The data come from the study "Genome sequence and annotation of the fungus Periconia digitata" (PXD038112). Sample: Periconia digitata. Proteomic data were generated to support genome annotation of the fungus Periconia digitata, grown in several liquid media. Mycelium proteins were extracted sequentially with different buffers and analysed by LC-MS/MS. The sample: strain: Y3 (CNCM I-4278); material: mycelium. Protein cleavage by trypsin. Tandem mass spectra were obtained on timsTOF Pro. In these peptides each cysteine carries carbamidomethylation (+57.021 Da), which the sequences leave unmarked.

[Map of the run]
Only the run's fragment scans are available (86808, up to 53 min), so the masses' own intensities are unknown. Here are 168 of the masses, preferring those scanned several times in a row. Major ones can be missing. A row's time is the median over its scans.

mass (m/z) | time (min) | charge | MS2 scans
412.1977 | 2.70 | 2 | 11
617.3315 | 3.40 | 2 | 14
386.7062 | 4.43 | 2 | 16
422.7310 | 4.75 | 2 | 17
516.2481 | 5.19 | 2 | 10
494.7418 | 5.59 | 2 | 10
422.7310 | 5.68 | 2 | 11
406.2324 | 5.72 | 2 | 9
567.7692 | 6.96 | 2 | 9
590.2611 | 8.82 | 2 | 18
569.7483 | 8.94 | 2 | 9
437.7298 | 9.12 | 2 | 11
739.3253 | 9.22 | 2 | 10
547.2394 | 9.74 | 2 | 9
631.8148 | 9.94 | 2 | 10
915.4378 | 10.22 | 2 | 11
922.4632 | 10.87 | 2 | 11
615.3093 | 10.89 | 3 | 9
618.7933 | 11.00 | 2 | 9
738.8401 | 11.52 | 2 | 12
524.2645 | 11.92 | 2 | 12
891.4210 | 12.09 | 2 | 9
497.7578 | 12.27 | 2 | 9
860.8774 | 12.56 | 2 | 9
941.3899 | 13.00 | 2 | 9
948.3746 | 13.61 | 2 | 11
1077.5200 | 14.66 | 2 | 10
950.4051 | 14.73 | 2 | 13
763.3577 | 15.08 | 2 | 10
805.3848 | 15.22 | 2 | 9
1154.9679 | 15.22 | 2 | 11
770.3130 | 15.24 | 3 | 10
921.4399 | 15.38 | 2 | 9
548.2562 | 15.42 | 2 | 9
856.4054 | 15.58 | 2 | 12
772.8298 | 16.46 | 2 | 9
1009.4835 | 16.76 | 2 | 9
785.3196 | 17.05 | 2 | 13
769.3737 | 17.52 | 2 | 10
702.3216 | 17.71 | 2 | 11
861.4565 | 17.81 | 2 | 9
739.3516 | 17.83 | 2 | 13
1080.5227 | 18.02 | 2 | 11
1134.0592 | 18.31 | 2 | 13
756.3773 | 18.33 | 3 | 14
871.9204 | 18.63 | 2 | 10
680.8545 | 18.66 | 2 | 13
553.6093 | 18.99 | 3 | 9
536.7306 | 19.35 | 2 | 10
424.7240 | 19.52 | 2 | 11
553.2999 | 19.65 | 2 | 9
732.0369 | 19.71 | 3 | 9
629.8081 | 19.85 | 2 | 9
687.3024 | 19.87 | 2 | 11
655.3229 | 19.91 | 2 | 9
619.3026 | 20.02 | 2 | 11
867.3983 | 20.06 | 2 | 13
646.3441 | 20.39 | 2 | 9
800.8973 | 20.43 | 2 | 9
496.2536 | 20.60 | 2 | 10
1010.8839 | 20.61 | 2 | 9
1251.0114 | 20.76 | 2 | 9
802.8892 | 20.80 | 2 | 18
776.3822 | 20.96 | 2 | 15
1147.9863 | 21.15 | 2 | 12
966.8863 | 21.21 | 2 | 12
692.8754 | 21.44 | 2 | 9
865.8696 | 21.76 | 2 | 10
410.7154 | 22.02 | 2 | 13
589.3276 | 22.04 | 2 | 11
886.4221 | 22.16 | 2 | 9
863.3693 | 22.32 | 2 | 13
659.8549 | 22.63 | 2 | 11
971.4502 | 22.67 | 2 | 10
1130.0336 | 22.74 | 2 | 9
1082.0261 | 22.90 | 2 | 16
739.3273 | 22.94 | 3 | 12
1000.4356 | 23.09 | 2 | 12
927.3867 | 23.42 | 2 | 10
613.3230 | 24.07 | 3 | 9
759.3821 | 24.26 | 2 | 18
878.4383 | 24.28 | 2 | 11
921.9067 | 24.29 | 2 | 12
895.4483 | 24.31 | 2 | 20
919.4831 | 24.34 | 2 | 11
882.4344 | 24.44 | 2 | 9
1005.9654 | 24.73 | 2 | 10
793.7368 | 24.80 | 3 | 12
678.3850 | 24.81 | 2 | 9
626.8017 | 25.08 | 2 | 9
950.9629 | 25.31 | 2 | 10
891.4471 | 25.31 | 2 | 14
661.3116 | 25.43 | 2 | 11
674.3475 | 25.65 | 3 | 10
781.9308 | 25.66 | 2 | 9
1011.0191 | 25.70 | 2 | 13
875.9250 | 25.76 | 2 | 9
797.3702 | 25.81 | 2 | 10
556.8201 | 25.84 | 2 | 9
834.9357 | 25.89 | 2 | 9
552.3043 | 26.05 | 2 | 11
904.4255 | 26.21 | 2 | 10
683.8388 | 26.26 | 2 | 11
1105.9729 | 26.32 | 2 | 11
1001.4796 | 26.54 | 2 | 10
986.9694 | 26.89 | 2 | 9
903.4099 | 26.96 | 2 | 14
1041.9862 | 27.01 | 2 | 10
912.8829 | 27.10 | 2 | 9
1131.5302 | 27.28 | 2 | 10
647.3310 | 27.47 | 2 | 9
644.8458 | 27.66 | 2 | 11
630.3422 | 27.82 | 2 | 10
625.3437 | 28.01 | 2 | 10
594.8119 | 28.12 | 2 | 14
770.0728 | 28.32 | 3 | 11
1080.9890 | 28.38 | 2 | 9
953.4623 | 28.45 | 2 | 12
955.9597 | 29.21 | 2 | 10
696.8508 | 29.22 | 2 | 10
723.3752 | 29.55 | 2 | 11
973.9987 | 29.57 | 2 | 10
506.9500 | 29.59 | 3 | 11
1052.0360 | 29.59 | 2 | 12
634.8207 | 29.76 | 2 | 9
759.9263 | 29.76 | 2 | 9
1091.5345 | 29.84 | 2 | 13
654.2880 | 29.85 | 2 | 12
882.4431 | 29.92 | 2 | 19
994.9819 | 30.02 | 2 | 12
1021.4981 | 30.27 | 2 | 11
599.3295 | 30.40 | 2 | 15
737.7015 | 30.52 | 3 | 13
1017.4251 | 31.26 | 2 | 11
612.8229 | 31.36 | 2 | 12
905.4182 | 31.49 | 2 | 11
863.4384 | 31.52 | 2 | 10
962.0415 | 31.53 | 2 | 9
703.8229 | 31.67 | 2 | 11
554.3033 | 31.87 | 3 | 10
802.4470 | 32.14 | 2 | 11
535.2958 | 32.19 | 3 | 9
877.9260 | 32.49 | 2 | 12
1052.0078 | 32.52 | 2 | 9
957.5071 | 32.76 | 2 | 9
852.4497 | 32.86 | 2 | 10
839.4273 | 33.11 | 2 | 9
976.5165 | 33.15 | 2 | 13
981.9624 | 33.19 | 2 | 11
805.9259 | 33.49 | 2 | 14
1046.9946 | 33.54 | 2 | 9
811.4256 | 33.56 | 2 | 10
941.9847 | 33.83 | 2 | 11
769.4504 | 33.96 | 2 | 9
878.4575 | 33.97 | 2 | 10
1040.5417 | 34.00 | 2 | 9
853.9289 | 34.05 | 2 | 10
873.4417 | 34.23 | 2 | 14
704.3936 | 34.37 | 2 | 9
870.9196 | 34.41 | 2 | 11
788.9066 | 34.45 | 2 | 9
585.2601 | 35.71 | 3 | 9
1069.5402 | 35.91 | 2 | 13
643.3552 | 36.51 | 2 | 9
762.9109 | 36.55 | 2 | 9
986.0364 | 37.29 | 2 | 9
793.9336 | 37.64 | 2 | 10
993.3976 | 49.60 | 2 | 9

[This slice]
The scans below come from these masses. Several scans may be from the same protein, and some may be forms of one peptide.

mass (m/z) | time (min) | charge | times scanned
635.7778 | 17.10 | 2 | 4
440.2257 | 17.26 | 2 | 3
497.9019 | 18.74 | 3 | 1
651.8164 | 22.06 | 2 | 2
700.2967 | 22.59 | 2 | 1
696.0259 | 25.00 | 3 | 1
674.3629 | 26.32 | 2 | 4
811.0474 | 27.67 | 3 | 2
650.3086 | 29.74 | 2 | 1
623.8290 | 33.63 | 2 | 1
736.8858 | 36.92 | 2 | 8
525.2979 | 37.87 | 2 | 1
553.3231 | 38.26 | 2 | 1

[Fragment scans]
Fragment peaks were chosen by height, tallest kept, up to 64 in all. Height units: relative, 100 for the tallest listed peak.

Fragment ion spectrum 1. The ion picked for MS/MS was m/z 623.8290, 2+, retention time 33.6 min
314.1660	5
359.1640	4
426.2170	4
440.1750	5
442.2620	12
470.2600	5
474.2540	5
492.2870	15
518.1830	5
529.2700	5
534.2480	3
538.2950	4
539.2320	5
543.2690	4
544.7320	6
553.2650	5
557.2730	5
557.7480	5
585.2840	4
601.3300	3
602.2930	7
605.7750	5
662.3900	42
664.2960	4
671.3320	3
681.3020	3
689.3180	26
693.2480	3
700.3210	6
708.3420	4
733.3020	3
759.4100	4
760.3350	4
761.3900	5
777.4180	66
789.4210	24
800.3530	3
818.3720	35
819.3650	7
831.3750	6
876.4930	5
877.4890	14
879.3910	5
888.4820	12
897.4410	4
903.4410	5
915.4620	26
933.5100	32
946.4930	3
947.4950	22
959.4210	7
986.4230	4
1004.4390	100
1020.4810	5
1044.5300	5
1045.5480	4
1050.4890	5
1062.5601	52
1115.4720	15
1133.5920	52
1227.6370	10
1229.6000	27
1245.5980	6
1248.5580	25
Candidate sequences: {"IAEGVDGLFLGR": "highly likely"}
From: Triosephosphate isomerase (PDIGIT_LOCUS10325, A0A9W4UJA3)
Peaks accounted for:
y4: 492.29
y6: 662.39
y7: 777.42
y8: 876.49
y9: 933.51
y10: 1062.56
y11: 1133.59
b3: 314.17
b5: 470.26
b6: 585.28
y7-H2O: 759.41
y10-H2O: 1044.53
y10-NH3: 1045.55
a5: 442.26

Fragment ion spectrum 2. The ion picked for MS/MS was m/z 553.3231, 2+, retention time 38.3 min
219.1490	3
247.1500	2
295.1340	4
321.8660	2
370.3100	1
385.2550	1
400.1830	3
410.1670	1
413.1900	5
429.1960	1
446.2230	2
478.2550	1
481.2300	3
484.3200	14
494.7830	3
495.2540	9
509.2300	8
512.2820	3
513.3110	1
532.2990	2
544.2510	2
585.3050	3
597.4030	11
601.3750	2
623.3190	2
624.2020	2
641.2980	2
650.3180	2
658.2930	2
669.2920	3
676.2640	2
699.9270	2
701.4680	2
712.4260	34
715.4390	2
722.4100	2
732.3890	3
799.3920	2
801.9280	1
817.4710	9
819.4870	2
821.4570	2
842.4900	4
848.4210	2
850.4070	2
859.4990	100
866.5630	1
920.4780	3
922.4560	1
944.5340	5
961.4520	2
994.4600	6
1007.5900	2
Candidate sequences: {"VFFDIVPLR": "almost certain"}
From: ABC transporter domain-containing protein (PDIGIT_LOCUS9044, A0A9W4UGV4)
Peaks accounted for:
y3: 385.26
y4: 484.32
y5: 597.40
y6: 712.43
y7: 859.50
b4: 509.23
y7-NH3: 842.49
y8-H2O++: 494.78
a2: 219.15
internal-FFD: 410.17

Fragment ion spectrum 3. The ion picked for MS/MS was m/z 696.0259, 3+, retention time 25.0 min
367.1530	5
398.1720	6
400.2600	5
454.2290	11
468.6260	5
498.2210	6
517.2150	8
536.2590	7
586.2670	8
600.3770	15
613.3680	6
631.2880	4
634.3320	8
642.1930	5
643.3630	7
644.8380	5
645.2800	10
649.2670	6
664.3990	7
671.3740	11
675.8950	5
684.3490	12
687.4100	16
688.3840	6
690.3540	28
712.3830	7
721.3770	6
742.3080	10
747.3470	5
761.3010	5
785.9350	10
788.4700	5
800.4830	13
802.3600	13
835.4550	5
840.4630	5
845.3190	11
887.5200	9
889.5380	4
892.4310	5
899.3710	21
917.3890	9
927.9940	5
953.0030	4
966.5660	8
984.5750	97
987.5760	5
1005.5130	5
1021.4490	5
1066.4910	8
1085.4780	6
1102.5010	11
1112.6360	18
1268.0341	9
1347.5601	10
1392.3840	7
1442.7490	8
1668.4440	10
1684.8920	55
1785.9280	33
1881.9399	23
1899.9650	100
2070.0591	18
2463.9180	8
Candidate sequences: {"SVNTDQDTLGAPSISSIRPK": "almost certain"}
From: ABC transporter domain-containing protein (PDIGIT_LOCUS9044, A0A9W4UGV4)
Peaks accounted for:
y3: 400.26
y5: 600.38
y6: 687.41
y7: 800.48
y8: 887.52
y9: 984.58
y11: 1112.64
y12++: 613.37
y16: 1684.89
y17: 1785.93
y18: 1899.97
b5: 517.22
b6: 645.28
b11: 1102.50
y9-H2O: 966.57
y14-H2O++: 712.38
y18-H2O: 1881.94
b7-H2O: 742.31
b11-NH3: 1085.48
parent-NH3+++: 690.35

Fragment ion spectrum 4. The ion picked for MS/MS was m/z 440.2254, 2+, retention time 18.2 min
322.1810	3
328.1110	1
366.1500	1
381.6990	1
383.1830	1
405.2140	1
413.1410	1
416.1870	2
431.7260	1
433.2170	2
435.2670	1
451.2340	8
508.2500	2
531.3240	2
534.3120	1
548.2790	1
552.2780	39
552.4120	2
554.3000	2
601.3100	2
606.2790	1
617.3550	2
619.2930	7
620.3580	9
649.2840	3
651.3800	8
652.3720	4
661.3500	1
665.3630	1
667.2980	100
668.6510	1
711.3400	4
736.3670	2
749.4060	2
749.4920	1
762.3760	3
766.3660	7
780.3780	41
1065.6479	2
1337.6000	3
Candidate sequences: {"VLDTEFR": "almost certain"}
From: ABC transporter domain-containing protein (PDIGIT_LOCUS9044, A0A9W4UGV4)
Peaks accounted for:
y2: 322.18
y3: 451.23
y4: 552.28
y5: 667.30
y6: 780.38
y3-H2O: 433.22
y5-H2O: 649.28
y6-H2O: 762.38
y6-H2O++: 381.70
parent-NH3++: 431.73

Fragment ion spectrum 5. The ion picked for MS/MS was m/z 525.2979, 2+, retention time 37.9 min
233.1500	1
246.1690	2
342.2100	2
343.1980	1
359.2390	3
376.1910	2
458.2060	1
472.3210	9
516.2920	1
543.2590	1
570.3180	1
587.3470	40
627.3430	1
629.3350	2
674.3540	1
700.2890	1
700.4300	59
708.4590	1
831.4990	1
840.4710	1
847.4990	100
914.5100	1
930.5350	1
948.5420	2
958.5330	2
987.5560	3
Candidate sequences: {"TTFLDILAR": "almost certain"}
From: ABC transporter domain-containing protein (PDIGIT_LOCUS9044, A0A9W4UGV4)
Peaks accounted for:
y3: 359.24
y4: 472.32
y5: 587.35
y6: 700.43
y7: 847.50
y8: 948.54
y3-NH3: 342.21
y5-NH3: 570.32
y8-H2O: 930.54
parent-H2O++: 516.29

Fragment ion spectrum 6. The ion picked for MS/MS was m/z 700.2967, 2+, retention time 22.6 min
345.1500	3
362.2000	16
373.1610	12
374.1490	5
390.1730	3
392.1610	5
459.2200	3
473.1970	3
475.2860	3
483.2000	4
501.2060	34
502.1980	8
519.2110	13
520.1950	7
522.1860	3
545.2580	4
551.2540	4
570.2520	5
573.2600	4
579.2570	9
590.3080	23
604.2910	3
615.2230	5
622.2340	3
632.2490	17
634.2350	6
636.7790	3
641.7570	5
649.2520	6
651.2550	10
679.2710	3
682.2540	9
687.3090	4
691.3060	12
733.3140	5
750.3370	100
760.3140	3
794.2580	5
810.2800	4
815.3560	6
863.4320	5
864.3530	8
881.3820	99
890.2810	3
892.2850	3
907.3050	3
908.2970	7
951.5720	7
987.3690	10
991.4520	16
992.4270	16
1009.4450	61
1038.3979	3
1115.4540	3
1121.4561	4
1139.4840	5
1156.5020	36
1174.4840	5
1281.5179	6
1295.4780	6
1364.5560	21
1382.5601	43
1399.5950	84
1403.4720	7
Candidate sequences: {"ENFQMCDITNK": "almost certain"}
From: ABC transporter domain-containing protein (PDIGIT_LOCUS9044, A0A9W4UGV4)
Peaks accounted for:
y3: 362.20
y4: 475.29
y5: 590.31
y6: 750.34
y7: 881.38
y8: 1009.45
y9: 1156.50
b4: 519.21
b6: 810.28
b8: 1038.40
y6-NH3: 733.31
y7-NH3: 864.35
y8-H2O: 991.45
y8-NH3: 992.43
y9-NH3: 1139.48
y9-NH3++: 570.25
b4-H2O: 501.21
b4-NH3: 502.20
b5-H2O: 632.25
b7-H2O: 907.31
b7-NH3: 908.30
b9-H2O: 1121.46
parent-H2O++: 691.31
internal-NFQ: 390.17

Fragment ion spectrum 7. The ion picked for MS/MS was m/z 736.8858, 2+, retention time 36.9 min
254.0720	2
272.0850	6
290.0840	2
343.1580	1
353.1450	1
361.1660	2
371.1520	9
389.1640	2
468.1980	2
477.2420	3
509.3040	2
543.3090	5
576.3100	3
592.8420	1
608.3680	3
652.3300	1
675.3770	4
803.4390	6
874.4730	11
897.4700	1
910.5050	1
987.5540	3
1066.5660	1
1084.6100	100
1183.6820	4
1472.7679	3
Candidate sequences: {"DSSVPLAQVVSGWK": "almost certain"}
From: Ribosome maturation protein SDO1/SBDS N-terminal domain-containing protein (PDIGIT_LOCUS12853, A0A9W4UPD6)
Peaks accounted for:
y4: 477.24
y5: 576.31
y6: 675.38
y7: 803.44
y8: 874.47
y9: 987.55
y10: 1084.61
y11: 1183.68
b4: 389.16
b9: 897.47
b3-H2O: 272.09
b4-H2O: 371.15
b7-H2O: 652.33
parent: 1472.77
internal-PLAQV: 509.30

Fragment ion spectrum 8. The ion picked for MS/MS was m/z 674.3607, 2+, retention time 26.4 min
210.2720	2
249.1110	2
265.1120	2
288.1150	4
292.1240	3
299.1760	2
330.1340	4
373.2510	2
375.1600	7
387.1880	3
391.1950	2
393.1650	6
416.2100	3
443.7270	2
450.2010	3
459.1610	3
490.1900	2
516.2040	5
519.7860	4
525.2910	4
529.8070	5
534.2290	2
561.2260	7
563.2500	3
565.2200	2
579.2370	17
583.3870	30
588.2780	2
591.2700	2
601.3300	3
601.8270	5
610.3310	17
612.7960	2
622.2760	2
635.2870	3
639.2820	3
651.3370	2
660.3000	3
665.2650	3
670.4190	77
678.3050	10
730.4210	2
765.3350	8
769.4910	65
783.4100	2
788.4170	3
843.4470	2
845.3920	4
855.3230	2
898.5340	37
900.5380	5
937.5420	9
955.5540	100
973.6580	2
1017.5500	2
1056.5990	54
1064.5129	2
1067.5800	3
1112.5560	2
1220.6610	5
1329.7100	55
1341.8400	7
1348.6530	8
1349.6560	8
Candidate sequences: {"GAYTGEVSPLVVR": "almost certain"}
From: Triosephosphate isomerase (PDIGIT_LOCUS10325, A0A9W4UJA3)
Peaks accounted for:
y3: 373.25
y5: 583.39
y6: 670.42
y7: 769.49
y8: 898.53
y9: 955.55
y10: 1056.60
y11++: 610.33
b3: 292.12
b5: 450.20
b6: 579.24
b7: 678.31
b8: 765.34
y9-H2O: 937.54
y11-H2O++: 601.33
y11-NH3++: 601.83
b4-H2O: 375.16
b6-H2O: 561.23
b7-H2O: 660.30
internal-TGE: 288.12
internal-TGEV: 387.19

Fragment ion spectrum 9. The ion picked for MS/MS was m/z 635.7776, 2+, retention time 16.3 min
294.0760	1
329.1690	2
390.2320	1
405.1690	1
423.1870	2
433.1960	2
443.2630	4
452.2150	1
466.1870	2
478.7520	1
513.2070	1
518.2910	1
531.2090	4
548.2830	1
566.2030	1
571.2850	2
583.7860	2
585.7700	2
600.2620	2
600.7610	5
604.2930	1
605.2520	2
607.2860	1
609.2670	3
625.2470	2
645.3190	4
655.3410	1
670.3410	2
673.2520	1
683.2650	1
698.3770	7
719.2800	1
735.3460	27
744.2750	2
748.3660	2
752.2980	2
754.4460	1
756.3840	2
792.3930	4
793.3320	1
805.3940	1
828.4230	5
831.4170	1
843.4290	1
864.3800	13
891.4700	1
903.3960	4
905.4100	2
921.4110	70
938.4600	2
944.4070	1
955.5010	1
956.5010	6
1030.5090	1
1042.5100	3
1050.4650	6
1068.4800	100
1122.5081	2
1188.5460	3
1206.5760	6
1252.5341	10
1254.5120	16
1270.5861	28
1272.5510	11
Candidate sequences: {"AMFGETDETAAK": "almost certain"}
From: Triosephosphate isomerase (PDIGIT_LOCUS10325, A0A9W4UJA3)
Peaks accounted for:
y4: 390.23
y7: 735.35
y9: 921.41
y10: 1068.48
y11++: 600.26
y9-H2O: 903.40
y10-H2O: 1050.47

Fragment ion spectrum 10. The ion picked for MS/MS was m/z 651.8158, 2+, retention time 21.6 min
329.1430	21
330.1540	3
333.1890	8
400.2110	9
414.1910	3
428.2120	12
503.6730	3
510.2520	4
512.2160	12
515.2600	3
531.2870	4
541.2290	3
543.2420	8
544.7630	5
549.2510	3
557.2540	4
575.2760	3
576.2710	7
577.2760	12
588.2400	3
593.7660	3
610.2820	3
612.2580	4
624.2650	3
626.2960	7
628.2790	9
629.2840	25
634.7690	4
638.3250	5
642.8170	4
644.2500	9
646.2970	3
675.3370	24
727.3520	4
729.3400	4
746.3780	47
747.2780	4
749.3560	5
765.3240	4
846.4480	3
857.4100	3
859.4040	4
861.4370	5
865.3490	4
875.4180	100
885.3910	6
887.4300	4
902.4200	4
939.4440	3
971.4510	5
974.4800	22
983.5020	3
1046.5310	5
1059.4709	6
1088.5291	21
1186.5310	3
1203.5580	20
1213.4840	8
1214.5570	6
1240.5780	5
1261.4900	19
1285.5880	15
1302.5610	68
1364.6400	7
Candidate sequences: {"VDNVEAVNEWK": "almost certain"}
From: Ribosome maturation protein SDO1/SBDS N-terminal domain-containing protein (PDIGIT_LOCUS12853, A0A9W4UPD6)
Peaks accounted for:
y2: 333.19
y4: 576.27
y5: 675.34
y6: 746.38
y7: 875.42
y8: 974.48
y9: 1088.53
y9++: 544.76
y10: 1203.56
b3: 329.14
b4: 428.21
b5: 557.25
b6: 628.28
b7: 727.35
y6-NH3: 729.34
y7-H2O: 857.41
y10-NH3: 1186.53
y10-NH3++: 593.77
b6-H2O: 610.28
parent-H2O++: 642.82

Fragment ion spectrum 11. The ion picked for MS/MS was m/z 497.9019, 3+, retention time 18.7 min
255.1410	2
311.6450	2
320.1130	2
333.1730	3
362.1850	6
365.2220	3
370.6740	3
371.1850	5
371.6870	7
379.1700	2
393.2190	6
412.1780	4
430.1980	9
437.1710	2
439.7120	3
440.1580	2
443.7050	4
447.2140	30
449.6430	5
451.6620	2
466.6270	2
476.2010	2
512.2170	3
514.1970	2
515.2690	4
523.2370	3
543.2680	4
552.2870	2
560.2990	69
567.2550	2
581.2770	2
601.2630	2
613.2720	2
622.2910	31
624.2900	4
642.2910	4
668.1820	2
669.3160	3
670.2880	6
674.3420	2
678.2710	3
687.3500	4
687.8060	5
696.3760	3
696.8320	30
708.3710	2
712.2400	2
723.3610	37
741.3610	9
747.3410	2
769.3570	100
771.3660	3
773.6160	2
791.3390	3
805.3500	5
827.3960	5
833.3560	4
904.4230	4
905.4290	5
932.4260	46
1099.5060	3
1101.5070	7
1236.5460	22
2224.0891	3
Candidate sequences: {"VGVHGGDFYLNGEK": "highly likely"}
From: ABC transporter domain-containing protein (PDIGIT_LOCUS9044, A0A9W4UGV4)
Peaks accounted for:
y3: 333.17
y4: 447.21
y5: 560.30
y6: 723.36
y6++: 362.19
y10: 1099.51
y11: 1236.55
y13++: 696.83
b4: 393.22
b7: 622.29
b7++: 311.65
b8: 769.36
b9: 932.43
y4-NH3: 430.20
y5-NH3: 543.27
y13-H2O++: 687.81
a8: 741.36
a9: 904.42

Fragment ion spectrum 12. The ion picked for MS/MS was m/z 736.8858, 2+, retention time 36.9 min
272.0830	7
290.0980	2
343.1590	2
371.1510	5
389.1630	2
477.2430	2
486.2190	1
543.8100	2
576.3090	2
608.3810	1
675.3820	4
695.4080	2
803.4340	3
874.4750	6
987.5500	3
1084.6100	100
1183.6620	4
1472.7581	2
The same precursor as scan 7 and at about the same time. Shared peaks include scan 7's y4, y5, y6, y7, y8, y9, y10 and y11.
Candidate sequences: {"DSSVPLAQVVSGWK": "almost certain"}
From: Ribosome maturation protein SDO1/SBDS N-terminal domain-containing protein (PDIGIT_LOCUS12853, A0A9W4UPD6)
Peaks accounted for:
y4: 477.24
y5: 576.31
y6: 675.38
y7: 803.43
y8: 874.48
y9: 987.55
y10: 1084.61
y11: 1183.66
b3: 290.10
b4: 389.16
b5: 486.22
b3-H2O: 272.08
b4-H2O: 371.15
parent: 1472.76

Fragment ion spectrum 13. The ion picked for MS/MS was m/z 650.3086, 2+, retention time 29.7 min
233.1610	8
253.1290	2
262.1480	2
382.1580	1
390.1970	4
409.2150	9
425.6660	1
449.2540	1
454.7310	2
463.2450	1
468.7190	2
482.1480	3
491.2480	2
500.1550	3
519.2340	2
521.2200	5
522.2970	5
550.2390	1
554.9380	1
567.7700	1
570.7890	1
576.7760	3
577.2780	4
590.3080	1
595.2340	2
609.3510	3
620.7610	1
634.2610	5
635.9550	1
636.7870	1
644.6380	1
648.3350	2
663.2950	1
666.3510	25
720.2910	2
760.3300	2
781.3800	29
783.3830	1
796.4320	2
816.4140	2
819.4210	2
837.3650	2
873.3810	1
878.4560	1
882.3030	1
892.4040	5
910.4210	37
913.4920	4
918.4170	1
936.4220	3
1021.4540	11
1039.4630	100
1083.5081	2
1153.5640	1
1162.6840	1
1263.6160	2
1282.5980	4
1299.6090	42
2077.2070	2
Candidate sequences: {"FIEEDGSLFSR": "almost certain"}
From: ABC transporter domain-containing protein (PDIGIT_LOCUS9044, A0A9W4UGV4)
Peaks accounted for:
y2: 262.15
y3: 409.22
y4: 522.30
y6: 666.35
y7: 781.38
y8: 910.42
y9: 1039.46
y10++: 576.78
b3: 390.20
b4: 519.23
b5: 634.26
y6-H2O: 648.34
y8-H2O: 892.40
y9-H2O: 1021.45
y10-H2O++: 567.77
b8-H2O: 873.38
a2: 233.16
a4: 491.25
parent: 1299.61

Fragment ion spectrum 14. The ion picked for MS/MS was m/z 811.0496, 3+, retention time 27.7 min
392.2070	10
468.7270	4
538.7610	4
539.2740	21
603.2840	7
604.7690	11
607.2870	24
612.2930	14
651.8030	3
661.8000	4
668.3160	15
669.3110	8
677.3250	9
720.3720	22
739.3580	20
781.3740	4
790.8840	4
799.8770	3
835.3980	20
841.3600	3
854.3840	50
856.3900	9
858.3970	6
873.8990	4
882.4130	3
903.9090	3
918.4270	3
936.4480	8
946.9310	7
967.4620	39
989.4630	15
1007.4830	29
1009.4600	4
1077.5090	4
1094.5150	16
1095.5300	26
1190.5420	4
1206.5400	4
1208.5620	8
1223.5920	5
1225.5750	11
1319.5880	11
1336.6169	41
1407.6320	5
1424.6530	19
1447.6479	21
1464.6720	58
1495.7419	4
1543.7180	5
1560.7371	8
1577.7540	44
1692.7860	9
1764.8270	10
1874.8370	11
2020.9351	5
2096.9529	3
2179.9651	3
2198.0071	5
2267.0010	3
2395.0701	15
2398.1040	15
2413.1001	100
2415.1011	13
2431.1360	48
Candidate sequences: {"HGNQGILDTASNQQLDAEFGTSK": "almost certain"}
From: Ribosome maturation protein SDO1/SBDS N-terminal domain-containing protein (PDIGIT_LOCUS12853, A0A9W4UPD6)
Peaks accounted for:
y4: 392.21
y5: 539.27
y6: 668.32
y7: 739.36
y8: 854.38
y9: 967.46
y10: 1095.53
y11: 1223.59
y11++: 612.29
y12++: 669.31
y13: 1424.65
y16++: 856.39
b6: 607.29
b7: 720.37
b8: 835.40
b9: 936.45
b9++: 468.73
b10: 1007.48
b11: 1094.52
b12: 1208.56
b13: 1336.62
b14: 1464.67
b15: 1577.75
b16: 1692.79
b17++: 882.41
b18++: 946.93
b20: 2096.95
b21: 2198.01
y11-NH3: 1206.54
y11-H2O++: 603.28
y13-NH3: 1407.63
y17-H2O++: 903.91
b9-H2O: 918.43
b10-H2O: 989.46
b11-H2O++: 538.76
b12-H2O: 1190.54
b13-NH3: 1319.59
b14-NH3: 1447.65
b15-NH3: 1560.74
b17-NH3++: 873.90
b18-H2O: 1874.84
b21-H2O: 2179.97
b22-H2O: 2267.00
parent: 2431.14

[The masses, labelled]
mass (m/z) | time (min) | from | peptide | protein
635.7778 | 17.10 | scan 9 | AMFGETDETAAK | Triosephosphate isomerase (A0A9W4UJA3)
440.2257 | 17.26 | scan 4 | VLDTEFR | ABC transporter domain-containing protein (A0A9W4UGV4)
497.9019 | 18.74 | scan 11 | VGVHGGDFYLNGEK | ABC transporter domain-containing protein (A0A9W4UGV4)
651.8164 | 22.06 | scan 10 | VDNVEAVNEWK | Ribosome maturation protein SDO1/SBDS N-terminal domain-containing protein (A0A9W4UPD6)
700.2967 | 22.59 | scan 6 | ENFQMCDITNK | ABC transporter domain-containing protein (A0A9W4UGV4)
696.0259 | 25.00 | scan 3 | SVNTDQDTLGAPSISSIRPK | ABC transporter domain-containing protein (A0A9W4UGV4)
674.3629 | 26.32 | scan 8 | GAYTGEVSPLVVR | Triosephosphate isomerase (A0A9W4UJA3)
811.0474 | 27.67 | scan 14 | HGNQGILDTASNQQLDAEFGTSK | Ribosome maturation protein SDO1/SBDS N-terminal domain-containing protein (A0A9W4UPD6)
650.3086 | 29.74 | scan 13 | FIEEDGSLFSR | ABC transporter domain-containing protein (A0A9W4UGV4)
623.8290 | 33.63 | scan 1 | IAEGVDGLFLGR | Triosephosphate isomerase (A0A9W4UJA3)
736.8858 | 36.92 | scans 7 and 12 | DSSVPLAQVVSGWK | Ribosome maturation protein SDO1/SBDS N-terminal domain-containing protein (A0A9W4UPD6)
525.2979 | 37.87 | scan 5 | TTFLDILAR | ABC transporter domain-containing protein (A0A9W4UGV4)
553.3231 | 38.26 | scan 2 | VFFDIVPLR | ABC transporter domain-containing protein (A0A9W4UGV4)

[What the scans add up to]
- Scans 1, 8 and 9: 3 peptides of Triosephosphate isomerase (PDIGIT_LOCUS10325, A0A9W4UJA3). These scans cover residues 79-91, 107-118 and 226-237 of its 255 residues.
- Scans 2, 3, 4, 5, 6, 11 and 13: 7 peptides of ABC transporter domain-containing protein (PDIGIT_LOCUS9044, A0A9W4UGV4). These scans cover residues 150-160, 413-421, 425-445, 636-646, 664-683 and 893-901 of its 1067 residues.
- Scans 7, 10, 12 and 14: 3 peptides of Ribosome maturation protein SDO1/SBDS N-terminal domain-containing protein (PDIGIT_LOCUS12853, A0A9W4UPD6). These scans cover residues 24-34, 36-49 and 56-78 of its 114 residues.